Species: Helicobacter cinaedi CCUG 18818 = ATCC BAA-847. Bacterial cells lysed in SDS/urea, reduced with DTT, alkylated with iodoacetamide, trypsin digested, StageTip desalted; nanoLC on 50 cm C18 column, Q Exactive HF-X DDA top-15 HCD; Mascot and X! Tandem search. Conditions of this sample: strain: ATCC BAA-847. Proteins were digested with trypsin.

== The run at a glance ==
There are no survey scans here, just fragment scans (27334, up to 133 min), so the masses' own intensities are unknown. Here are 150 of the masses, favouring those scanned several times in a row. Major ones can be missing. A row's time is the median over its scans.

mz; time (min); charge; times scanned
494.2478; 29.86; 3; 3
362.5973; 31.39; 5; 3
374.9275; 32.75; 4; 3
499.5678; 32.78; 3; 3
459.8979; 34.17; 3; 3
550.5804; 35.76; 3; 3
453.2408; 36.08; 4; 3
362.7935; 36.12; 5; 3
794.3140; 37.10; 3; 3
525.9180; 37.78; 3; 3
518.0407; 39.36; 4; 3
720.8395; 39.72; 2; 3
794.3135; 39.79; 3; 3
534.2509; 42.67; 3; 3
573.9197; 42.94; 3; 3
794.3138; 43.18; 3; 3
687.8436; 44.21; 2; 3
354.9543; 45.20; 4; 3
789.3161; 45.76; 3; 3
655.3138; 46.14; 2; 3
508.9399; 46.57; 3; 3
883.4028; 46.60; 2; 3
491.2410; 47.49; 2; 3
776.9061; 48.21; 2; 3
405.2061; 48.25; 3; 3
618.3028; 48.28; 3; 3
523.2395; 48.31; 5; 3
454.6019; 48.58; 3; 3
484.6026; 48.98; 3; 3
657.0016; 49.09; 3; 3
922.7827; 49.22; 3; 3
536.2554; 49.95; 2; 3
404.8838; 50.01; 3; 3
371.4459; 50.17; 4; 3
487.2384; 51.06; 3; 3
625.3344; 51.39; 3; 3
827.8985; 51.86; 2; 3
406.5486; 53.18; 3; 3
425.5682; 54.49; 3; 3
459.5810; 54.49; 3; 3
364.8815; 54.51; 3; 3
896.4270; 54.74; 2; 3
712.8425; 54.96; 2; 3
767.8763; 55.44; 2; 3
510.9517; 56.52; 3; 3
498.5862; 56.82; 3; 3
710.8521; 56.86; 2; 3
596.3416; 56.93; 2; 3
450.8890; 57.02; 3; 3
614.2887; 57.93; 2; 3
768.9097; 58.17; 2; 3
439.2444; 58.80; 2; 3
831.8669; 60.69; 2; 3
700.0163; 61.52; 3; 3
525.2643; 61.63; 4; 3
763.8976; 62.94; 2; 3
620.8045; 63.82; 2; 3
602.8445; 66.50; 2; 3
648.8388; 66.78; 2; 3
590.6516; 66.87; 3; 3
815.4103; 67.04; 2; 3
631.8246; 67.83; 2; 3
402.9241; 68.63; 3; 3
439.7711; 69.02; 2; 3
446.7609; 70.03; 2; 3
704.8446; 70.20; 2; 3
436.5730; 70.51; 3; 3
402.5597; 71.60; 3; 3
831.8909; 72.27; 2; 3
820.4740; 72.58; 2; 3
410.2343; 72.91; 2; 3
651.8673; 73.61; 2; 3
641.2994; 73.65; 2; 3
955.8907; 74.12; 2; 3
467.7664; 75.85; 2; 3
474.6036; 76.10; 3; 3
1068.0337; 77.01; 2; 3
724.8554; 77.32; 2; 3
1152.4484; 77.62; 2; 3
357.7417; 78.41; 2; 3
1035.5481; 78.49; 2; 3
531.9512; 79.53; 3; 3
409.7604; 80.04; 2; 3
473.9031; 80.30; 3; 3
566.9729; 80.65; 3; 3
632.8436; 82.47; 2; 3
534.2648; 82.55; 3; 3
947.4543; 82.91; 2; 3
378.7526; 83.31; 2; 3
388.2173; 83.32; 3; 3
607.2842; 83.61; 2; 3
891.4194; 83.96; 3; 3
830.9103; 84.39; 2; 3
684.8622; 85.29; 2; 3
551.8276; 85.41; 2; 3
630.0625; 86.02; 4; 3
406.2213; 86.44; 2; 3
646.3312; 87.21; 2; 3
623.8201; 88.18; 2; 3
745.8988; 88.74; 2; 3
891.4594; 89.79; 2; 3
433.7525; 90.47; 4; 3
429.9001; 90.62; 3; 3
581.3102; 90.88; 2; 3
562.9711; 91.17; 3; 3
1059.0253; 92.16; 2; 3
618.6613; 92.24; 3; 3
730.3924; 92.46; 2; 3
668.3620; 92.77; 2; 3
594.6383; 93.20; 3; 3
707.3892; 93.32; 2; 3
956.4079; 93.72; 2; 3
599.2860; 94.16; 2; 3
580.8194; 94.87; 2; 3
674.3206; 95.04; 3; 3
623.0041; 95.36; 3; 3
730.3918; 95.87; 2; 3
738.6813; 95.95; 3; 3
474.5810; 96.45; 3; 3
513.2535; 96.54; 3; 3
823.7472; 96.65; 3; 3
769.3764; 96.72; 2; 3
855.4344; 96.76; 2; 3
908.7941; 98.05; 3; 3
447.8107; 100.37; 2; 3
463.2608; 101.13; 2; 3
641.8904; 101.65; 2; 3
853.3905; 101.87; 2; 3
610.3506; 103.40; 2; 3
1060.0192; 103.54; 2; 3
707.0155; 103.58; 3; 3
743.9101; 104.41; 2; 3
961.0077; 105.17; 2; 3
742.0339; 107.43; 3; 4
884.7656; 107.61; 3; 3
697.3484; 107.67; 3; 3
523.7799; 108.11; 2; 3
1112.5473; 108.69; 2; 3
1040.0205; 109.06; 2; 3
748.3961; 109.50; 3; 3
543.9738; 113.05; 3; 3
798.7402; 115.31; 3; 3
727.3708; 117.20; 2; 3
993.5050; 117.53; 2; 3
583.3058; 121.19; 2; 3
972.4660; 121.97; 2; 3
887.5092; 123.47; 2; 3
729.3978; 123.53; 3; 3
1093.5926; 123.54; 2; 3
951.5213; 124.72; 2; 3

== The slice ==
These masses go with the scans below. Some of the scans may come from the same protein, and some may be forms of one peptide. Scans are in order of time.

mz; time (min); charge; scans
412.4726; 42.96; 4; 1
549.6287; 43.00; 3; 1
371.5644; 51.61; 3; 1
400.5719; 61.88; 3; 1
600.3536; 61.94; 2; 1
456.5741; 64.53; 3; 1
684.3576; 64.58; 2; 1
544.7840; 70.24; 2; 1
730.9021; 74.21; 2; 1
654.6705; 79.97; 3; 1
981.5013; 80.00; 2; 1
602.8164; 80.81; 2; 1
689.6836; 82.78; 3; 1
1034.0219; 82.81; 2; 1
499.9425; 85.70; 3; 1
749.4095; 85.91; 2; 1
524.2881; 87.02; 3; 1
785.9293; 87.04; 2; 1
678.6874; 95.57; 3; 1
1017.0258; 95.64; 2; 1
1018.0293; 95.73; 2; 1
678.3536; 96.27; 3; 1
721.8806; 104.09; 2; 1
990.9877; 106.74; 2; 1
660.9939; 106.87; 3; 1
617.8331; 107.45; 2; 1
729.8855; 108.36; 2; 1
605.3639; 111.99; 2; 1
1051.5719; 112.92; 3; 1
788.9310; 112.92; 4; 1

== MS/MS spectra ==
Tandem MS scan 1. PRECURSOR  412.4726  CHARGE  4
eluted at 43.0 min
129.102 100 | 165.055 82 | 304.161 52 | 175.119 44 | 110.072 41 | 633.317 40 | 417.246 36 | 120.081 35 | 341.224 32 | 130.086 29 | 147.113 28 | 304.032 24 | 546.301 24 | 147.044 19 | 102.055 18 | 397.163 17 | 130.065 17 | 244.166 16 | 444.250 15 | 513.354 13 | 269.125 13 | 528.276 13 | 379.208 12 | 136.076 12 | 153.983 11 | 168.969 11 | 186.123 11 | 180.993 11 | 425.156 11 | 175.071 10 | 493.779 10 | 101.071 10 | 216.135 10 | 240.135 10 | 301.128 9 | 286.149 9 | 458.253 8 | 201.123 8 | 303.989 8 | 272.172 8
Putative IDs:
- SSQKKENLVSEIER, probability 90%
Assignments: 101.071 is immonium Q, 102.055 is immonium E, 175.071 is b2, 175.119 is y1, 286.149 is y2-H2O, 304.161 is y2, 417.246 is y3, 528.276 is y4-H2O, 633.317 is y5

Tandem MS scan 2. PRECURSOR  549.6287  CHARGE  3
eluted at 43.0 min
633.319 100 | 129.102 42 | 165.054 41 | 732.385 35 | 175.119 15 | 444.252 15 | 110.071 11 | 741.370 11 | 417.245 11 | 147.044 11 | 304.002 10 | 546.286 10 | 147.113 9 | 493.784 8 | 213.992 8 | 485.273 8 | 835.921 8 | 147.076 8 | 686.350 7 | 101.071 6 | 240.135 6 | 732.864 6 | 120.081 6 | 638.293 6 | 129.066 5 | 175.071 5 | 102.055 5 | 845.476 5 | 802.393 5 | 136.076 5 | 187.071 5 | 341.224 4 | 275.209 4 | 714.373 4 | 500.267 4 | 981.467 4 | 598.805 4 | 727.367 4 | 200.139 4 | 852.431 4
Same neutral mass as scan 1, at another charge and at about the same time. Shared peaks include that scan's b2, y1, y3 and y5.
Putative IDs:
- SSQKKENLVSEIER, probability 99%
Assignments: 101.071 is immonium Q, 102.055 is immonium E, 147.076 is a2, 175.071 is b2, 175.119 is y1, 417.245 is y3, 485.273 is internal KENL, 546.286 is y4, 633.319 is y5, 714.373 is y6-H2O, 732.385 is y6, 845.476 is y7

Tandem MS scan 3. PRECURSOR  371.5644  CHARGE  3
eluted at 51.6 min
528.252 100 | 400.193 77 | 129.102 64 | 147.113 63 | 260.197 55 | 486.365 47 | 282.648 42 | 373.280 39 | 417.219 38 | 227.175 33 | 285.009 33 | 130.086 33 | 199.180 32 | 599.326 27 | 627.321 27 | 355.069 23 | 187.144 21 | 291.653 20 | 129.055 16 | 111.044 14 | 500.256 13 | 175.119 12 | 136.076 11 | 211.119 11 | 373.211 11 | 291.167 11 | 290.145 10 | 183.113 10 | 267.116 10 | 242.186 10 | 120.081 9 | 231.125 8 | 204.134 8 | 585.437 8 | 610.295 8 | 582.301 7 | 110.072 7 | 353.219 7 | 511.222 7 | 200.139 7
Putative IDs:
- ARGDQVILLK, probability 99%
Assignments: 129.102 is y1-H2O, 130.086 is y1-NH3, 147.113 is y1, 187.144 is y3^2, 199.180 is internal IL-CO, 211.119 is b2-NH3, 227.175 is internal IL, 242.186 is y2-H2O, 260.197 is y2, 373.280 is y3, 400.193 is b4, 486.365 is y4, 500.256 is a5, 511.222 is b5-NH3, 528.252 is b5, 585.437 is y5, 599.326 is a6, 610.295 is b6-NH3, 627.321 is b6

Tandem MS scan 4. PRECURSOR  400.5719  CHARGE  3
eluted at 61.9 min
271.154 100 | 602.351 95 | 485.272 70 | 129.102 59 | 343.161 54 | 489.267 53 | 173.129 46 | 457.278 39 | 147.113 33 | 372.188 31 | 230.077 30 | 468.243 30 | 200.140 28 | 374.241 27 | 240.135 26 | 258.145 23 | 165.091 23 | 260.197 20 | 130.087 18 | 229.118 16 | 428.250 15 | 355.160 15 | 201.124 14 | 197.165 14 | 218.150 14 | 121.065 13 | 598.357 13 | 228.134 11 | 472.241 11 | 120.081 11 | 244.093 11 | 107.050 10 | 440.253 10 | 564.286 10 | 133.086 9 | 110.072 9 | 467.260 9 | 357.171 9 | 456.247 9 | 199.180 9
Putative IDs:
- KENILIDNLK, probability 99%
Assignments: 129.102 is y1-H2O, 130.087 is y1-NH3, 147.113 is y1, 200.140 is internal NI-CO, 201.124 is internal ID-CO, 228.134 is internal NI, 229.118 is internal ID, 230.077 is internal DN, 240.135 is b2-H2O, 244.093 is internal EN, 258.145 is b2, 260.197 is y2, 343.161 is internal IDN, 355.160 is b3-NH3, 372.188 is b3, 374.241 is y3, 456.247 is internal LIDN, 457.278 is a4, 467.260 is b4-H2O, 468.243 is b4-NH3, 472.241 is y4-NH3, 485.272 is b4, 489.267 is y4, 598.357 is b5, 602.351 is y5

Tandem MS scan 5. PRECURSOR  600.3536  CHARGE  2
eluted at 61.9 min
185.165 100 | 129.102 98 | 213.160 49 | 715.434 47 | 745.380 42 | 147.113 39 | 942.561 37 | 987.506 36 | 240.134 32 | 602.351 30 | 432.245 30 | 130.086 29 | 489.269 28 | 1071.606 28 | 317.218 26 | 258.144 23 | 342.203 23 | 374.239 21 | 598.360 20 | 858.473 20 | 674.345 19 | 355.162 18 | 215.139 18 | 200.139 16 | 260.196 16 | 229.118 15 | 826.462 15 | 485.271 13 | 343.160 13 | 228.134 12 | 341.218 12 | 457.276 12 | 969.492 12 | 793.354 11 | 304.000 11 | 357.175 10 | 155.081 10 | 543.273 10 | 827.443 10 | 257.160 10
Same neutral mass as scan 4, at another charge and at about the same time. Shared peaks include that scan's b2, b4, b5, y1, y2, y3, y4 and y5.
Putative IDs:
- KENILIDNLK, probability 99%
Assignments: 129.102 is y1-H2O, 130.086 is y1-NH3, 147.113 is y1, 240.134 is b2-H2O, 258.144 is b2, 260.196 is y2, 341.218 is internal NIL, 342.203 is internal LID, 343.160 is internal IDN, 355.162 is b3-NH3, 357.175 is internal ENI, 374.239 is y3, 457.276 is a4, 485.271 is b4, 489.269 is y4, 598.360 is b5, 602.351 is y5, 715.434 is y6, 826.462 is b7, 942.561 is y8, 1071.606 is y9

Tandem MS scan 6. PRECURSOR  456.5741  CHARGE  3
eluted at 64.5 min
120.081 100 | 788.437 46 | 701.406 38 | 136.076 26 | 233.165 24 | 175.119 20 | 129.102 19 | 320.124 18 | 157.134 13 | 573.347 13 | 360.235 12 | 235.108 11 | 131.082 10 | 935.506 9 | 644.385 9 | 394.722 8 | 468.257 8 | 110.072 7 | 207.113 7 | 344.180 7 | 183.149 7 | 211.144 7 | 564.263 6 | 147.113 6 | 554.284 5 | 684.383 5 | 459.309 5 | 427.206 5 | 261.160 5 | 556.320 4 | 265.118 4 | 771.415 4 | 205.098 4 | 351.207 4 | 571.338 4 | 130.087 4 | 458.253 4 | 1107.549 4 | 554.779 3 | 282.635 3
Putative IDs:
- IFGDFSGANVGKR, probability 99%
Assignments: 120.081 is immonium F, 175.119 is y1, 205.098 is internal FG, 207.113 is internal FS-CO, 233.165 is a2, 235.108 is internal FS, 261.160 is b2, 320.124 is internal FGD, 351.207 is y7^2, 360.235 is y3, 394.722 is y8^2, 459.309 is y4, 468.257 is y9^2, 554.284 is y11^2, 556.320 is y5-NH3, 573.347 is y5, 644.385 is y6, 684.383 is y7-NH3, 701.406 is y7, 771.415 is y8-NH3, 788.437 is y8, 935.506 is y9, 1107.549 is y11

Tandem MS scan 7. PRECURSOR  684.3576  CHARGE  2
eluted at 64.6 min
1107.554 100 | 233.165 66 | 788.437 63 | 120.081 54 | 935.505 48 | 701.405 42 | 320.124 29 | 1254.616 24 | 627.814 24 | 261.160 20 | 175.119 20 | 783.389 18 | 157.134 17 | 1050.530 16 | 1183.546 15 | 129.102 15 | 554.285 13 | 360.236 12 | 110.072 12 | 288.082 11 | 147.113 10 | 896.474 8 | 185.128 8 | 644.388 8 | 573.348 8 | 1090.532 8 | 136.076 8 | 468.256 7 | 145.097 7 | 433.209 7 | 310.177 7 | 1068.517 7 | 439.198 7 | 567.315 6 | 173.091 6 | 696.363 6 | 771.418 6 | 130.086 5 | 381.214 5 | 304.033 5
The same neutral mass as scan 6, in a different charge state and at about the same time. Shared peaks include scan 6's y5, y6, y7, y8, y9, y9^2, y11 and y11^2.
Putative IDs:
- IFGDFSGANVGKR, probability 99%
Assignments: 120.081 is immonium F, 175.119 is y1, 233.165 is a2, 261.160 is b2, 320.124 is internal FGD, 360.236 is y3, 433.209 is b4, 468.256 is y9^2, 554.285 is y11^2, 573.348 is y5, 627.814 is y12^2, 644.388 is y6, 701.405 is y7, 771.418 is y8-NH3, 788.437 is y8, 935.505 is y9, 1050.530 is y10, 1090.532 is y11-NH3, 1107.554 is y11, 1254.616 is y12

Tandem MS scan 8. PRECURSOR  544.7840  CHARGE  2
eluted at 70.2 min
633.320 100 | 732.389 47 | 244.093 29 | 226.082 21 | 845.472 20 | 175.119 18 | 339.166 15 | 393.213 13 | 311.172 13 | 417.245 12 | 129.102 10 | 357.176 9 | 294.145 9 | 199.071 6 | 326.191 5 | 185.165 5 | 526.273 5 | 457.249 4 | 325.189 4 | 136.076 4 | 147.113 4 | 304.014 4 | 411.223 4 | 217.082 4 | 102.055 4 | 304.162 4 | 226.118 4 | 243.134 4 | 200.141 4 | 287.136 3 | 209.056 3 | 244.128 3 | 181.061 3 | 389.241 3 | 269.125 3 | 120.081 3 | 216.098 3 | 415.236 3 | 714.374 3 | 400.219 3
Compared with scan 1, this peptide measures about 558.31 Da lighter. Recurring here: that scan's y1, y2, y3 and y5.
Putative IDs:
- ENLVSEIER, probability 99%
Assignments: 102.055 is a1, 175.119 is y1, 199.071 is internal SE-H2O, 216.098 is a2, 217.082 is internal SE, 226.082 is b2-H2O, 243.134 is internal EI, 244.093 is b2, 287.136 is y2-NH3, 304.162 is y2, 339.166 is b3-H2O, 357.176 is b3, 400.219 is y3-NH3, 417.245 is y3, 633.320 is y5, 714.374 is y6-H2O, 732.389 is y6, 845.472 is y7

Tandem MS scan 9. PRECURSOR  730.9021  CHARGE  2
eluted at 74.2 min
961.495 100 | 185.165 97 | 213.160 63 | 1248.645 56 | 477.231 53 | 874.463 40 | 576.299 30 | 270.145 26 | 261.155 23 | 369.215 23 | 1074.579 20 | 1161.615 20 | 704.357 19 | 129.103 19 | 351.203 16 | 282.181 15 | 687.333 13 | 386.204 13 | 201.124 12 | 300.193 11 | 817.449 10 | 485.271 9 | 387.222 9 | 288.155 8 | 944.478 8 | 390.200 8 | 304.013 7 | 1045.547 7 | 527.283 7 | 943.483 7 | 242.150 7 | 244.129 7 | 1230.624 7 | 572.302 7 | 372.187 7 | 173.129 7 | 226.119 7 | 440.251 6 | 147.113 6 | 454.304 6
Putative IDs:
- VLSSISGLQVSENK, probability 99%
Assignments: 129.103 is y1-H2O, 147.113 is y1, 173.129 is internal LS-CO, 185.165 is a2, 201.124 is internal LS, 213.160 is b2, 242.150 is internal LQ, 244.129 is y2-NH3, 261.155 is y2, 270.145 is internal LSS-H2O, 282.181 is b3-H2O, 288.155 is internal LSS, 300.193 is b3, 369.215 is b4-H2O, 372.187 is y3-H2O, 386.204 is internal SGLQ, 387.222 is b4, 390.200 is y3, 477.231 is y4, 572.302 is y11-H2O^2, 576.299 is y5, 687.333 is y6-NH3, 704.357 is y6, 817.449 is y7, 874.463 is y8, 943.483 is y9-H2O, 944.478 is y9-H2O 13C, 961.495 is y9, 1074.579 is y10, 1161.615 is y11, 1230.624 is y12-H2O, 1248.645 is y12

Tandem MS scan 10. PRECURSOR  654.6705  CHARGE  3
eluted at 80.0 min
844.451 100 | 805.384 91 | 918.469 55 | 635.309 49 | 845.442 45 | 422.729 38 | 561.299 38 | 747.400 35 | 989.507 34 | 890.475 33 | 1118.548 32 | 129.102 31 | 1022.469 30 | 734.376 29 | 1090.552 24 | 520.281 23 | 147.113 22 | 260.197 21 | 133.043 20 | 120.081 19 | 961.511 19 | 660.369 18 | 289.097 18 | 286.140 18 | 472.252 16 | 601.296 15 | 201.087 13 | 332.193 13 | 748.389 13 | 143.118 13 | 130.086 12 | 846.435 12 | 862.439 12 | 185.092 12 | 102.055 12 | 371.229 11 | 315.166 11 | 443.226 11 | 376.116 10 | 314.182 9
Putative IDs:
- SRLDEFGLAEPSVTQQGK, probability 99%
Assignments: 102.055 is immonium E, 120.081 is immonium F, 129.102 is y1-H2O, 130.086 is y1-NH3, 147.113 is y1, 185.092 is internal PS, 201.087 is internal AE, 314.182 is y3-H2O, 315.166 is y3-NH3, 332.193 is y3, 422.729 is y8^2, 443.226 is y4-NH3, 472.252 is b4, 561.299 is y5, 601.296 is b5, 660.369 is y6, 747.400 is y7, 805.384 is b7, 844.451 is y8, 890.475 is a8, 918.469 is b8, 961.511 is a9, 989.507 is b9, 1090.552 is a10, 1118.548 is b10

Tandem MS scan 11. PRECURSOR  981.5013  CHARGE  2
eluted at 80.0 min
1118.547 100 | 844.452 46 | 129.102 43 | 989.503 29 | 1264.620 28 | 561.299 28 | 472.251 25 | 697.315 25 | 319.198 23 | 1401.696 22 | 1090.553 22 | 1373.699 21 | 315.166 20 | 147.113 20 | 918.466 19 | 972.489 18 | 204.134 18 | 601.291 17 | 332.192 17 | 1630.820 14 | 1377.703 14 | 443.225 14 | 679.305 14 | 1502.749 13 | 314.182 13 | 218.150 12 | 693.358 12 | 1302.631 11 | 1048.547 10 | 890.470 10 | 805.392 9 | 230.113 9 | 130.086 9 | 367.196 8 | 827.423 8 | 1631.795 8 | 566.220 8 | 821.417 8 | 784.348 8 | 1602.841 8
The same neutral mass as scan 10, at another charge and at about the same time. Shared peaks include scan 10's b5, b8, b9, b10, y1, y3, y5 and y8.
Putative IDs:
- SRLDEFGLAEPSVTQQGK, probability 99%
Assignments: 129.102 is y1-H2O, 130.086 is y1-NH3, 147.113 is y1, 204.134 is y2, 230.113 is internal TQ, 314.182 is y3-H2O, 315.166 is y3-NH3, 332.192 is y3, 443.225 is y4-NH3, 472.251 is b4, 561.299 is y5, 601.291 is b5, 827.423 is y8-NH3, 844.452 is y8, 890.470 is a8, 918.466 is b8, 972.489 is p-H2O^2, 989.503 is b9, 1090.553 is a10, 1118.547 is b10, 1302.631 is b12, 1373.699 is a13, 1401.696 is b13, 1502.749 is b14, 1630.820 is b15

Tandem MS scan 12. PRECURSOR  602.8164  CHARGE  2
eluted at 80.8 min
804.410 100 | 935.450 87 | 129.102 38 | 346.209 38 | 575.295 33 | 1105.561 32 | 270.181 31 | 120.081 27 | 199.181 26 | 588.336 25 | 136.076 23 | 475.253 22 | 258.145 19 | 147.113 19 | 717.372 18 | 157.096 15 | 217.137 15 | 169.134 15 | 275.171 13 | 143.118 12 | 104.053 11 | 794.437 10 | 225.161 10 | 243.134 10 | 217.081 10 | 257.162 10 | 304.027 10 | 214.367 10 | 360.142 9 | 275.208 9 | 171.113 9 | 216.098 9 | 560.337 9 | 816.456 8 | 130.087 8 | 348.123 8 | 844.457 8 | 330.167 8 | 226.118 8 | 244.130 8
Putative IDs:
- VGIMSELEAQK, probability 99%
Assignments: 104.053 is immonium M, 129.102 is a2, 130.087 is y1-NH3, 143.118 is internal GI-CO, 147.113 is y1, 157.096 is b2, 171.113 is internal GI, 217.081 is internal SE, 243.134 is internal EL, 257.162 is y2-H2O, 258.145 is y2-NH3, 270.181 is b3, 275.171 is y2, 330.167 is internal SEL, 346.209 is y3, 348.123 is internal MSE, 475.253 is y4, 588.336 is y5, 717.372 is y6, 804.410 is y7, 935.450 is y8, 1105.561 is y10

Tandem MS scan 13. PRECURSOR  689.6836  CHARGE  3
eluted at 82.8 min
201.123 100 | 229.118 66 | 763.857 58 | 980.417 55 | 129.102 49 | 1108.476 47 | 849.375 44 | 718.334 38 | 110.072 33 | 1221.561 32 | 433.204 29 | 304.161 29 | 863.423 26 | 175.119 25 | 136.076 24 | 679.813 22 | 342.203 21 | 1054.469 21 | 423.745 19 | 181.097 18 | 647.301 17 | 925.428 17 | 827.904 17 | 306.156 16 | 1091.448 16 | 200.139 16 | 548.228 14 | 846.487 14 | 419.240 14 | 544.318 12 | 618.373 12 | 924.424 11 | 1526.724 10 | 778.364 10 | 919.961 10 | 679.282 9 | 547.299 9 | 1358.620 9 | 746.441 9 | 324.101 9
Putative IDs:
- DLIAKPAHLQMMAVDEER, probability 99%
Assignments: 110.072 is immonium H, 175.119 is y1, 200.139 is internal AK, 201.123 is a2, 229.118 is b2, 304.161 is y2, 306.156 is internal PAH, 342.203 is b3, 419.240 is internal PAHL, 423.745 is b8^2, 433.204 is y3, 544.318 is b10^2, 547.299 is internal PAHLQ, 548.228 is y4, 647.301 is y5, 679.813 is y11^2, 718.334 is y6, 763.857 is y13^2, 827.904 is y14^2, 846.487 is b8, 849.375 is y7, 863.423 is y15^2, 919.961 is y16^2, 980.417 is y8, 1091.448 is y9-NH3, 1108.476 is y9, 1221.561 is y10, 1358.620 is y11

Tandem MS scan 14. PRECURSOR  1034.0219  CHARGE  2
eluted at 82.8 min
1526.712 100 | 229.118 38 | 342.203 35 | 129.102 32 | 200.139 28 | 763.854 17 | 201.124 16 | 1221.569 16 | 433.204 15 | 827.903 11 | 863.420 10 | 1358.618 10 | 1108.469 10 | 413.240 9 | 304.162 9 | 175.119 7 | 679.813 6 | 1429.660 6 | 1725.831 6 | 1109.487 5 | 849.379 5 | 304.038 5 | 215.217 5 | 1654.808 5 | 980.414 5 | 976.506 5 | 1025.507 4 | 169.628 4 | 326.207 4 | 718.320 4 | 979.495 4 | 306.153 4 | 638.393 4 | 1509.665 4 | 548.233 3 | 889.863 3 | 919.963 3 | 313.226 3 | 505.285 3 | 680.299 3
The same neutral mass as scan 13, in a different charge state and at about the same time. The peaks in common include that scan's y9, y10, y11, y11^2, y13^2, y14^2, y15^2 and y16^2.
Putative IDs:
- DLIAKPAHLQMMAVDEER, probability 99%
Assignments: 175.119 is y1, 200.139 is internal AK, 201.124 is a2, 229.118 is b2, 304.162 is y2, 306.153 is internal PAH, 342.203 is b3, 413.240 is b4, 433.204 is y3, 548.233 is y4, 638.393 is b6, 679.813 is y11^2, 763.854 is y13^2, 827.903 is y14^2, 849.379 is y7, 863.420 is y15^2, 919.963 is y16^2, 976.506 is y17^2, 980.414 is y8, 1025.507 is p-NH3^2, 1108.469 is y9, 1221.569 is y10, 1358.618 is y11, 1429.660 is y12, 1509.665 is y13-NH3, 1526.712 is y13, 1654.808 is y14, 1725.831 is y15

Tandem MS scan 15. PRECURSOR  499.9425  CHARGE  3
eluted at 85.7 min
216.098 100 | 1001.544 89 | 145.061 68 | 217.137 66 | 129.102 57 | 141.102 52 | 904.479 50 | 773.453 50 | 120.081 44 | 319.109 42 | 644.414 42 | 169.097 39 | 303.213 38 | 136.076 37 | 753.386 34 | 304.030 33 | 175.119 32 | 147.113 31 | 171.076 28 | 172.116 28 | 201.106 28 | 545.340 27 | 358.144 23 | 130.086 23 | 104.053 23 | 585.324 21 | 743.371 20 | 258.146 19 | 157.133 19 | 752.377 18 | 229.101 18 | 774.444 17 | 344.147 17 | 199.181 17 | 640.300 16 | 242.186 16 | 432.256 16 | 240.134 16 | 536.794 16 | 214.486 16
Putative IDs:
- SGALPAPMEVLEKR, probability 99%
Assignments: 104.053 is immonium M, 141.102 is internal PA-CO, 145.061 is b2, 169.097 is internal PA, 175.119 is y1, 201.106 is internal PM-CO, 216.098 is b3, 229.101 is internal PM, 240.134 is internal EK-H2O, 258.146 is internal EK, 303.213 is y2, 358.144 is internal PME, 432.256 is y3, 536.794 is y9^2, 545.340 is y4, 585.324 is y10^2, 644.414 is y5, 773.453 is y6, 1001.544 is y8

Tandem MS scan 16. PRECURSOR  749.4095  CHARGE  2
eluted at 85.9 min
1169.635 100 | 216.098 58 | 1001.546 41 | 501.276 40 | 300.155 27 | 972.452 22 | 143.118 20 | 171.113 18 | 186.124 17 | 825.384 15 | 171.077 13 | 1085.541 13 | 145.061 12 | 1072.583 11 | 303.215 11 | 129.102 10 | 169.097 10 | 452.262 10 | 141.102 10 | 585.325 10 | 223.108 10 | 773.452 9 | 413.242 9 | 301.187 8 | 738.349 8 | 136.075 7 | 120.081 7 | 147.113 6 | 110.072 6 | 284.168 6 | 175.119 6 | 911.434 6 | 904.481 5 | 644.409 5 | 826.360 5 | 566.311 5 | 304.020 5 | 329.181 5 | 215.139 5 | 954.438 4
The same neutral mass as scan 15, in a different charge state and at about the same time. The peaks in common include that scan's b2, b3, y1, y2, y5, y6, y8 and y10^2.
Putative IDs:
- SGALPAPMEVLEKR, probability 99%
Assignments: 141.102 is internal PA-CO, 145.061 is b2, 169.097 is internal PA, 175.119 is y1, 216.098 is b3, 301.187 is a4, 303.215 is y2, 329.181 is b4, 501.276 is y8^2, 585.325 is y10^2, 644.409 is y5, 773.452 is y6, 1001.546 is y8, 1072.583 is y9, 1169.635 is y10
Apparently also in the isolation window: GIEILFSGDNPAHK, 2+, precursor 749.39. Ions: 147.113 is y1, 171.113 is b2, 300.155 is b3, 413.242 is b4, 452.262 is y4, 738.349 is y7, 825.384 is y8, 972.452 is y9, 1085.541 is y10

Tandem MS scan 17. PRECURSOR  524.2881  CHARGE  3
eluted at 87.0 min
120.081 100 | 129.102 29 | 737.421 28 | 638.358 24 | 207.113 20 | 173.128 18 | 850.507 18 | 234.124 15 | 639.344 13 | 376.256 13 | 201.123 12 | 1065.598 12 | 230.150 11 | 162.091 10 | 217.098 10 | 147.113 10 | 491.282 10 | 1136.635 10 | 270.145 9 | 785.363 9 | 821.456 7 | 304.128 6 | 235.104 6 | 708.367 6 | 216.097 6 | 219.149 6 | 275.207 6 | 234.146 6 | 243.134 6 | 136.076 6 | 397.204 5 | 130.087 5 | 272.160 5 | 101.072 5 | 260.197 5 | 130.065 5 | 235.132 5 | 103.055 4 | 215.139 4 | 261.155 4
Putative IDs:
- FSSLASQIVFDTKK, probability 99%
Assignments: 101.072 is immonium Q, 120.081 is immonium F, 129.102 is y1-H2O, 130.087 is y1-NH3, 147.113 is y1, 173.128 is internal SL-CO, 201.123 is internal SL, 207.113 is a2, 216.097 is internal SQ, 217.098 is b2-H2O, 230.150 is internal TK, 235.104 is b2, 272.160 is internal SLA, 275.207 is y2, 304.128 is b3-H2O, 376.256 is y3, 491.282 is y4, 638.358 is y5, 737.421 is y6, 850.507 is y7, 1065.598 is y9, 1136.635 is y10

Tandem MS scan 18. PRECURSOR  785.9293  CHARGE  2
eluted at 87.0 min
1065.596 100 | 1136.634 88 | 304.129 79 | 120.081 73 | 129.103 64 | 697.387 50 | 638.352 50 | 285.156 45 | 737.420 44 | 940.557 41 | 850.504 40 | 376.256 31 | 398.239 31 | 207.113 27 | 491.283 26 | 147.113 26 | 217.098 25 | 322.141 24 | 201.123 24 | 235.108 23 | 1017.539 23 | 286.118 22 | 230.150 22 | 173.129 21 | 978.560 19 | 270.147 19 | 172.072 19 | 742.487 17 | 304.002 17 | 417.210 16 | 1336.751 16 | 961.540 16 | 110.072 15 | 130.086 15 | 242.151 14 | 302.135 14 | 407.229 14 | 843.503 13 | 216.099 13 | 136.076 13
Same neutral mass as scan 17, in a different charge state and at about the same time. Recurring here: scan 17's y1, y3, y4, y5, y6, y7, y9 and y10.
Putative IDs:
- FSSLASQIVFDTKK, probability 99%
Assignments: 120.081 is immonium F, 129.103 is y1-H2O, 130.086 is y1-NH3, 147.113 is y1, 173.129 is internal SL-CO, 201.123 is internal SL, 207.113 is a2, 216.099 is internal SQ, 217.098 is b2-H2O, 230.150 is internal TK, 235.108 is b2, 242.151 is internal QI, 304.129 is b3-H2O, 322.141 is b3, 376.256 is y3, 417.210 is b4-H2O, 491.283 is y4, 638.352 is y5, 737.420 is y6, 850.504 is y7, 961.540 is y8-NH3, 978.560 is y8, 1065.596 is y9, 1136.634 is y10, 1336.751 is y12

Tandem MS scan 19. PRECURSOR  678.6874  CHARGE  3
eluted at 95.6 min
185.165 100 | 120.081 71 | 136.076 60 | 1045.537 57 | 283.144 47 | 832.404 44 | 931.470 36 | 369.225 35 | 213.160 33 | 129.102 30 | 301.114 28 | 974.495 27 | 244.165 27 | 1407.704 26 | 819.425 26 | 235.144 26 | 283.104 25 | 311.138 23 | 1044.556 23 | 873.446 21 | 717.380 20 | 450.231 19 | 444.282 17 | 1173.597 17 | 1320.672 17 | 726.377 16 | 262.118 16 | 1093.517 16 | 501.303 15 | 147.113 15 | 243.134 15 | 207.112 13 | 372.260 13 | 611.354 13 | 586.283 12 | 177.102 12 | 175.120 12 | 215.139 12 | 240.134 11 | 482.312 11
Putative IDs:
- VLEGNISFELVDTDEKPK as its M+1 isotope, probability 99%
Assignments: 120.081 is immonium F, 129.102 is y1-H2O, 147.113 is y1, 185.165 is a2, 213.160 is b2, 215.139 is internal LE-CO, 243.134 is internal LE, 244.165 is y2, 283.104 is internal EGN-H2O, 301.114 is internal EGN, 372.260 is y3, 501.303 is y4, 717.380 is y6, 832.404 is y7, 931.470 is y8, 1044.556 is y9, 1173.597 is y10, 1320.672 is y11, 1407.704 is y12

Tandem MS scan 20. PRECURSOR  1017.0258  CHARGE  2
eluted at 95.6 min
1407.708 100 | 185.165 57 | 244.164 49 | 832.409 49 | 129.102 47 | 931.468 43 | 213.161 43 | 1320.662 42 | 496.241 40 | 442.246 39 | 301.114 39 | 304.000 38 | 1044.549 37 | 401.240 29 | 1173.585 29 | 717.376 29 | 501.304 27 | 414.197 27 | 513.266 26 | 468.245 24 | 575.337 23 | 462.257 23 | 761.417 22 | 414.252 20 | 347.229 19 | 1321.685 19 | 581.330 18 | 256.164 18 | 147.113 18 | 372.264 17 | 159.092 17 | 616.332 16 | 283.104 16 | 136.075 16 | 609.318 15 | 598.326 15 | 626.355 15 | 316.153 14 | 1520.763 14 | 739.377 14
Putative IDs:
- VLEGNISFELVDTDEKPK, probability 99%
Assignments: 129.102 is y1-H2O, 147.113 is y1, 185.165 is a2, 213.161 is b2, 244.164 is y2, 283.104 is internal EGN-H2O, 301.114 is internal EGN, 372.264 is y3, 414.197 is internal LEGN, 496.241 is b5-NH3, 501.304 is y4, 513.266 is b5, 598.326 is y5-H2O, 609.318 is b6-NH3, 616.332 is y5, 626.355 is b6, 717.376 is y6, 832.409 is y7, 931.468 is y8, 1044.549 is y9, 1173.585 is y10, 1320.662 is y11, 1407.708 is y12, 1520.763 is y13

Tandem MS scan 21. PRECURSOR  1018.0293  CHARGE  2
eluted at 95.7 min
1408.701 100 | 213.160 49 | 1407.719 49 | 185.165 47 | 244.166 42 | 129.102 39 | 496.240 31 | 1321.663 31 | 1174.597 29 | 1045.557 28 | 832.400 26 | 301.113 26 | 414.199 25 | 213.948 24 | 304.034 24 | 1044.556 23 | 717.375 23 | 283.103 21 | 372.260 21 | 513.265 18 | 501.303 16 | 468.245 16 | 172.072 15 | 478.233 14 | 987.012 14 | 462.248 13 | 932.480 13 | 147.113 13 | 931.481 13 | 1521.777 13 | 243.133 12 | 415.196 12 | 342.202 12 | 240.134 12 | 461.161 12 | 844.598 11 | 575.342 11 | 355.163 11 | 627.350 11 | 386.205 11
Putative IDs:
- VLEGNISFELVDTDEKPK as its M+2 isotope, probability 99%
Assignments: 129.102 is y1-H2O, 147.113 is y1, 172.072 is internal GN, 185.165 is a2, 213.160 is b2, 243.133 is internal LE, 244.166 is y2, 283.103 is internal EGN-H2O, 301.113 is internal EGN, 342.202 is b3, 372.260 is y3, 414.199 is internal LEGN, 496.240 is b5-NH3, 501.303 is y4, 513.265 is b5, 717.375 is y6, 832.400 is y7, 931.481 is y8, 932.480 is y8 13C, 1044.556 is y9, 1045.557 is y9 13C

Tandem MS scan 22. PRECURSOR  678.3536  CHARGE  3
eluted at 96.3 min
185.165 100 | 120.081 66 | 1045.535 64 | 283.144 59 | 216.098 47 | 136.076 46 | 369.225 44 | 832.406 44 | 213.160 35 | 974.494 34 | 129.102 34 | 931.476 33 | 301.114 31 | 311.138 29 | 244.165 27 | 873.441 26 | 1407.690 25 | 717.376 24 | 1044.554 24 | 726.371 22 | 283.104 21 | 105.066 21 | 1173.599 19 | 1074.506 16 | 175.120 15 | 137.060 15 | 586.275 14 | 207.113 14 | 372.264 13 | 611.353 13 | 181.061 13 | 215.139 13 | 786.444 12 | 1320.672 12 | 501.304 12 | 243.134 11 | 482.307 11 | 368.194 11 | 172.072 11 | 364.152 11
The same neutral mass as scan 20, at another charge. Recurring here: scan 20's y4, y6, y7, y8, y9, y10, y11 and y12.
Putative IDs:
- VLEGNISFELVDTDEKPK, probability 99%
Assignments: 120.081 is immonium F, 129.102 is y1-H2O, 185.165 is a2, 213.160 is b2, 244.165 is y2, 283.104 is internal EGN-H2O, 301.114 is internal EGN, 364.152 is internal SFE, 372.264 is y3, 501.304 is y4, 717.376 is y6, 832.406 is y7, 931.476 is y8, 1044.554 is y9, 1173.599 is y10, 1320.672 is y11, 1407.690 is y12

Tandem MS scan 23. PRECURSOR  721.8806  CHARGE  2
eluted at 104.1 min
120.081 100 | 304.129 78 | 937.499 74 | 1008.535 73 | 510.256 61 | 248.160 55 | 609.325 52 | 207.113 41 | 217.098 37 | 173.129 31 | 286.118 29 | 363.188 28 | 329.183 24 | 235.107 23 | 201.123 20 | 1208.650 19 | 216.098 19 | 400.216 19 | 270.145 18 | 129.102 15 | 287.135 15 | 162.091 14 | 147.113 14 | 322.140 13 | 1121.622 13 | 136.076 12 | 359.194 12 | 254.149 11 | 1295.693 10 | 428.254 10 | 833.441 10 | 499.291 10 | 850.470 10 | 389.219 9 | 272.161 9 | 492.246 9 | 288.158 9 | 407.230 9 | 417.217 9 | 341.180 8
Relative to scan 17, the neutral mass is about 128.10 Da lighter. The peaks in common include that scan's b2 and y1. Moved by the same mass: that scan's y3 to 248.160 (y2 here), y4 to 363.188 (y3 here), y5 to 510.256 (y4 here), y6 to 609.325 (y5 here), y9 to 937.499 (y8 here).
Putative IDs:
- FSSLASQIVFDTK, probability 99%
Assignments: 120.081 is immonium F, 129.102 is y1-H2O, 147.113 is y1, 173.129 is internal SL-CO, 201.123 is internal SL, 207.113 is a2, 216.098 is internal SQ, 217.098 is b2-H2O, 235.107 is b2, 248.160 is y2, 254.149 is internal SLA-H2O, 270.145 is internal SSL-H2O, 272.161 is internal SLA, 287.135 is internal ASQ, 288.158 is internal SSL, 304.129 is b3-H2O, 322.140 is b3, 329.183 is internal SQI, 359.194 is internal SSLA, 363.188 is y3, 417.217 is b4-H2O, 428.254 is internal SQIV, 492.246 is y4-H2O, 510.256 is y4, 609.325 is y5, 833.441 is y7-NH3, 850.470 is y7, 937.499 is y8, 1008.535 is y9, 1121.622 is y10, 1208.650 is y11, 1295.693 is y12

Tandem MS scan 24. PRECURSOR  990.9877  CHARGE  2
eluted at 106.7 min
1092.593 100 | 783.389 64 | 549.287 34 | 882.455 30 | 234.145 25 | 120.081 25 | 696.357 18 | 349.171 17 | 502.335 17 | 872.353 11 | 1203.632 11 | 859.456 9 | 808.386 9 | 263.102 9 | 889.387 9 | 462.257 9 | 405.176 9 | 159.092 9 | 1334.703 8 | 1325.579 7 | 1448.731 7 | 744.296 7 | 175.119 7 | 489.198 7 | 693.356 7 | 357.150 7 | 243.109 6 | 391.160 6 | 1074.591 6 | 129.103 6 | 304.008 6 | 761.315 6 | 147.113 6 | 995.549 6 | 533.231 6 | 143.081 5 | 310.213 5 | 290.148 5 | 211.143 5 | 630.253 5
Putative IDs:
- AAFDQNNQPIVSFSLDSK, probability 99%
Assignments: 120.081 is immonium F, 129.103 is y1-H2O, 143.081 is b2, 147.113 is y1, 211.143 is internal PI, 234.145 is y2, 243.109 is internal QN, 263.102 is internal FD, 290.148 is b3, 310.213 is internal PIV, 349.171 is y3, 357.150 is internal QNN, 391.160 is internal FDQ, 405.176 is b4, 462.257 is y4, 533.231 is b5, 549.287 is y5, 630.253 is b6-NH3, 696.357 is y6, 744.296 is b7-NH3, 761.315 is b7, 783.389 is y7, 872.353 is b8-NH3, 882.455 is y8, 889.387 is b8, 995.549 is y9, 1074.591 is y10-H2O, 1092.593 is y10, 1203.632 is y11-NH3, 1334.703 is y12, 1448.731 is y13

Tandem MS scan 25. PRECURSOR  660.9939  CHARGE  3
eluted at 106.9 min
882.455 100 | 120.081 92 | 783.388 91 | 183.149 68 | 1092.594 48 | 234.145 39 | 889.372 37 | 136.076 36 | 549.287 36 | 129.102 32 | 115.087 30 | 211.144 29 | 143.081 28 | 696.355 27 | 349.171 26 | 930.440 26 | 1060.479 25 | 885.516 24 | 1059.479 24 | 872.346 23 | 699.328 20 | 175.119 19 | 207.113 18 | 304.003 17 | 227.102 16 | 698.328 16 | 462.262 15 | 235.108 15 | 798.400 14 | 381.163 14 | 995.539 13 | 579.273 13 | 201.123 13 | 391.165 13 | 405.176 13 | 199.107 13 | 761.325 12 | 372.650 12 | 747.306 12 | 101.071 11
The same neutral mass as scan 24, at another charge and at about the same time. Recurring here: that scan's y2, y3, y5, y6, y7, y8, y9 and y10.
Putative IDs:
- AAFDQNNQPIVSFSLDSK, probability 99%
Assignments: 101.071 is immonium Q, 115.087 is a2, 120.081 is immonium F, 129.102 is y1-H2O, 143.081 is b2, 183.149 is internal PI-CO, 201.123 is internal SL, 207.113 is internal SF-CO, 211.144 is internal PI, 234.145 is y2, 235.108 is internal SF, 349.171 is y3, 405.176 is b4, 549.287 is y5, 696.355 is y6, 761.325 is b7, 783.388 is y7, 872.346 is b8-NH3, 882.455 is y8, 889.372 is b8, 995.539 is y9, 1092.594 is y10

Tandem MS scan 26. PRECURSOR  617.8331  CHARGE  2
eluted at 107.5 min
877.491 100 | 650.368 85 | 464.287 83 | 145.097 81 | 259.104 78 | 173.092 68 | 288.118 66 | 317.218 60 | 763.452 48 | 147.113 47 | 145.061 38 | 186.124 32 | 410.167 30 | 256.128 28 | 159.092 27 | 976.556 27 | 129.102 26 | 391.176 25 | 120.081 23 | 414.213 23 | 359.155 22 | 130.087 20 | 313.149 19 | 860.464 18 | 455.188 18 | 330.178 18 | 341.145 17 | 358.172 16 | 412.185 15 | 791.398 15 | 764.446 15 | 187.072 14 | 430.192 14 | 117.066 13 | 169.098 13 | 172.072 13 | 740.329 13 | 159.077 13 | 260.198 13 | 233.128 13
Putative IDs:
- SGNVNLWFGIK, probability 99%
Assignments: 117.066 is a2, 120.081 is immonium F, 129.102 is y1-H2O, 130.087 is y1-NH3, 145.061 is b2, 147.113 is y1, 159.092 is immonium W, 172.072 is internal GN, 259.104 is b3, 260.198 is y2, 317.218 is y3, 330.178 is a4, 341.145 is b4-NH3, 358.172 is b4, 391.176 is internal WFG, 414.213 is internal NLW, 455.188 is b5-NH3, 464.287 is y4, 650.368 is y5, 763.452 is y6, 860.464 is y7-NH3, 877.491 is y7, 976.556 is y8

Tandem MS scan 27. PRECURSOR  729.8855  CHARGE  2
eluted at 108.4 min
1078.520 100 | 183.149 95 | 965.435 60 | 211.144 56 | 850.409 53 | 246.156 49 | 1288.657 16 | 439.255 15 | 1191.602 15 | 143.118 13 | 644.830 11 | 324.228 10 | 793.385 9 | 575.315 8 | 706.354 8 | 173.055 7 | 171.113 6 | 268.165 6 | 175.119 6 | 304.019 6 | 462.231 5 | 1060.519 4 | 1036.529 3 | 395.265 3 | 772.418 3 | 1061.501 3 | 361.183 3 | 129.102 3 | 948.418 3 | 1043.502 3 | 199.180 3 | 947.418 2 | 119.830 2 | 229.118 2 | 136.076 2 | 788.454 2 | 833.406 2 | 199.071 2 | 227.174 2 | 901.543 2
Putative IDs:
- AVPILDGSMLTDAR, probability 99%
Assignments: 143.118 is a2, 171.113 is b2, 173.055 is internal DG, 175.119 is y1, 183.149 is internal PI-CO, 199.180 is internal IL-CO, 211.144 is internal PI, 227.174 is internal IL, 229.118 is internal LD, 246.156 is y2, 268.165 is b3, 324.228 is internal PIL, 361.183 is y3, 439.255 is internal PILD, 462.231 is y4, 575.315 is y5, 644.830 is y12^2, 706.354 is y6, 793.385 is y7, 850.409 is y8, 947.418 is y9-H2O, 948.418 is y9-H2O 13C, 965.435 is y9, 1061.501 is y10-NH3, 1078.520 is y10, 1191.602 is y11, 1288.657 is y12

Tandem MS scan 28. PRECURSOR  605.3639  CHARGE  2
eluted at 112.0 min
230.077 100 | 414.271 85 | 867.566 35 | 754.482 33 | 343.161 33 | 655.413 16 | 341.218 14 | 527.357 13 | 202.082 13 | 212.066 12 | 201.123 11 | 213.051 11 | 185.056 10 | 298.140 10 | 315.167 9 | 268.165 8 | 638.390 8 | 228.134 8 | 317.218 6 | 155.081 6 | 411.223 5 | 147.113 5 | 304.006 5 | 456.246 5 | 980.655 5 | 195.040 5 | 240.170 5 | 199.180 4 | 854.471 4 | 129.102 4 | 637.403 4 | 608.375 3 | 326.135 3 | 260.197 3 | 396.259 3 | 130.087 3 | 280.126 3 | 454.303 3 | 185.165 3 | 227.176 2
Putative IDs:
- DNILVQLPGIK, probability 99%
Assignments: 129.102 is y1-H2O, 130.087 is y1-NH3, 147.113 is y1, 155.081 is internal PG, 199.180 is internal IL-CO, 202.082 is a2, 212.066 is b2-H2O, 213.051 is b2-NH3, 227.176 is internal IL, 228.134 is internal NI, 230.077 is b2, 260.197 is y2, 268.165 is internal LPG, 315.167 is a3, 317.218 is y3, 326.135 is b3-NH3, 341.218 is internal NIL, 343.161 is b3, 396.259 is y4-H2O, 414.271 is y4, 454.303 is internal ILVQ, 456.246 is b4, 527.357 is y5, 638.390 is y6-NH3, 655.413 is y6, 754.482 is y7, 867.566 is y8, 980.655 is y9

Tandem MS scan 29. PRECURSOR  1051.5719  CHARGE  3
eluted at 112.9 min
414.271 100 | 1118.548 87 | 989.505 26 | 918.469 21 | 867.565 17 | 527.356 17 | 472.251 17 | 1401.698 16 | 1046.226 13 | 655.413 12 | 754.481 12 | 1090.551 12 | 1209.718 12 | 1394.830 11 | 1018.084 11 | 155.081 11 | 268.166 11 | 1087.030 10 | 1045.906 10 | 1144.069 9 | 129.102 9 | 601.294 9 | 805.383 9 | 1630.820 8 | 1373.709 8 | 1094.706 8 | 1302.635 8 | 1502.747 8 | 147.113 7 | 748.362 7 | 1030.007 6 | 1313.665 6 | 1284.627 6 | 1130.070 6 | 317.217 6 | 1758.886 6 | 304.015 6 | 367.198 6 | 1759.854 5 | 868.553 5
Compared with scan 10, the neutral mass is about 1190.70 Da heavier. Recurring here: scan 10's b4, b5, b7, b8, b9, b10 and y1. Moved by the same mass, divided by the ion's charge: that scan's y8^2 to 1018.084 (y19^2 here).
Putative IDs:
- SRLDEFGLAEPSVTQQGKDNILVQLPGIK, probability 99%
Assignments: 129.102 is y1-H2O, 147.113 is y1, 155.081 is internal PG, 268.166 is internal LPG, 317.217 is y3, 414.271 is y4, 472.251 is b4, 527.356 is y5, 601.294 is b5, 655.413 is y6, 748.362 is b6, 754.481 is y7, 805.383 is b7, 867.565 is y8, 918.469 is b8, 989.505 is b9, 1018.084 is y19^2, 1030.007 is b19^2, 1087.030 is b20^2, 1090.551 is a10, 1118.548 is b10, 1209.718 is y11, 1284.627 is b12-H2O, 1302.635 is b12, 1313.665 is b24^2, 1373.709 is a13, 1394.830 is y13, 1401.698 is b13, 1502.747 is b14, 1630.820 is b15

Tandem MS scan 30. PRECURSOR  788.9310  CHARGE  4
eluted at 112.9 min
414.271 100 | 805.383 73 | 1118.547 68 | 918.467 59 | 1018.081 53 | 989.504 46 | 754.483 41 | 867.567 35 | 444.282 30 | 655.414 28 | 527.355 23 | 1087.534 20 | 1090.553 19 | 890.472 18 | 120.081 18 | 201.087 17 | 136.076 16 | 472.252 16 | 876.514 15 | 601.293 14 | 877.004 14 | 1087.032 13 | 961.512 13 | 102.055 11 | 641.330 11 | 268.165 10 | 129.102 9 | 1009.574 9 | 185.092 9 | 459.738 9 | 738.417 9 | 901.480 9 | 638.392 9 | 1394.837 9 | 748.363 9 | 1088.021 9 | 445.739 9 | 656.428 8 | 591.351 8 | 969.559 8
The same neutral mass as scan 29, in a different charge state and at about the same time. Recurring here: scan 29's b20^2, y4, y5, y6, y7, y8, y13 and y19^2.
Putative IDs:
- SRLDEFGLAEPSVTQQGKDNILVQLPGIK, probability 99%
Assignments: 102.055 is immonium E, 120.081 is immonium F, 129.102 is y1-H2O, 185.092 is internal PS, 201.087 is internal AE, 268.165 is internal LPG, 414.271 is y4, 459.738 is b8^2, 472.252 is b4, 527.355 is y5, 601.293 is b5, 638.392 is y6-NH3, 641.330 is internal PSVTQQ, 655.414 is y6, 748.363 is b6, 754.483 is y7, 805.383 is b7, 867.567 is y8, 890.472 is a8, 918.467 is b8, 961.512 is a9, 969.559 is y18^2, 989.504 is b9, 1009.574 is y19-NH3^2, 1018.081 is y19^2, 1087.032 is b20^2, 1087.534 is b20^2 13C, 1090.553 is a10, 1118.547 is b10, 1394.837 is y13

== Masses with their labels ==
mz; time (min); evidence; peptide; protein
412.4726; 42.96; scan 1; SSQKKENLVSEIER; secD
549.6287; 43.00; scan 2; SSQKKENLVSEIER; secD
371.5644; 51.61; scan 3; ARGDQVILLK; secD
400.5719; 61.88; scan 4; KENILIDNLK; secD
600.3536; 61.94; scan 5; KENILIDNLK; secD
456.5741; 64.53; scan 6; IFGDFSGANVGKR; secD
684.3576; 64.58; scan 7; IFGDFSGANVGKR; secD
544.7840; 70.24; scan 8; ENLVSEIER; secD
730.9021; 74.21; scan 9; VLSSISGLQVSENK; secD
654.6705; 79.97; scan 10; SRLDEFGLAEPSVTQQGK; secD
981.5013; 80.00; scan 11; SRLDEFGLAEPSVTQQGK; secD
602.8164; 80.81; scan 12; VGIMSELEAQK; secD
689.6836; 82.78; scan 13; DLIAKPAHLQMMAVDEER; secD
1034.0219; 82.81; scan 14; DLIAKPAHLQMMAVDEER; secD
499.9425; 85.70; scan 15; SGALPAPMEVLEKR; secD
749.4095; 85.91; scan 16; SGALPAPMEVLEKR; secD
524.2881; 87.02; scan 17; FSSLASQIVFDTKK; secD
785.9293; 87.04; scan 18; FSSLASQIVFDTKK; secD
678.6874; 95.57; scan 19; VLEGNISFELVDTDEKPK as its M+1 isotope; secD
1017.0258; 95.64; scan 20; VLEGNISFELVDTDEKPK; secD
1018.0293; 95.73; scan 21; VLEGNISFELVDTDEKPK as its M+2 isotope; secD
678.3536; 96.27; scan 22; VLEGNISFELVDTDEKPK; secD
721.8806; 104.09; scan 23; FSSLASQIVFDTK; secD
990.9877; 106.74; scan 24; AAFDQNNQPIVSFSLDSK; secD
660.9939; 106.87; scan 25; AAFDQNNQPIVSFSLDSK; secD
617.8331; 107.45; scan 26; SGNVNLWFGIK; secD
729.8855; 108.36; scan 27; AVPILDGSMLTDAR; secD
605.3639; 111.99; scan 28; DNILVQLPGIK; secD
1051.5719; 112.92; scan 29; SRLDEFGLAEPSVTQQGKDNILVQLPGIK; secD
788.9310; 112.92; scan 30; SRLDEFGLAEPSVTQQGKDNILVQLPGIK; secD

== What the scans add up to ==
- Scans 1, 2, 3, 4, 5, 6, 7, 8, 9, 10, 11, 12, 13, 14, 15, 16, 17, 18, 19, 20, 21, 22, 23, 24, 25, 26, 27, 28, 29 and 30: 18 peptides of Protein translocase subunit SecD (secD, A0AAI8QGP3). These scans cover residues 70-110, 114-127, 156-184, 194-211, 215-225, 262-275, 285-326, 330-342, 386-399 and 570-580 of its 591 residues.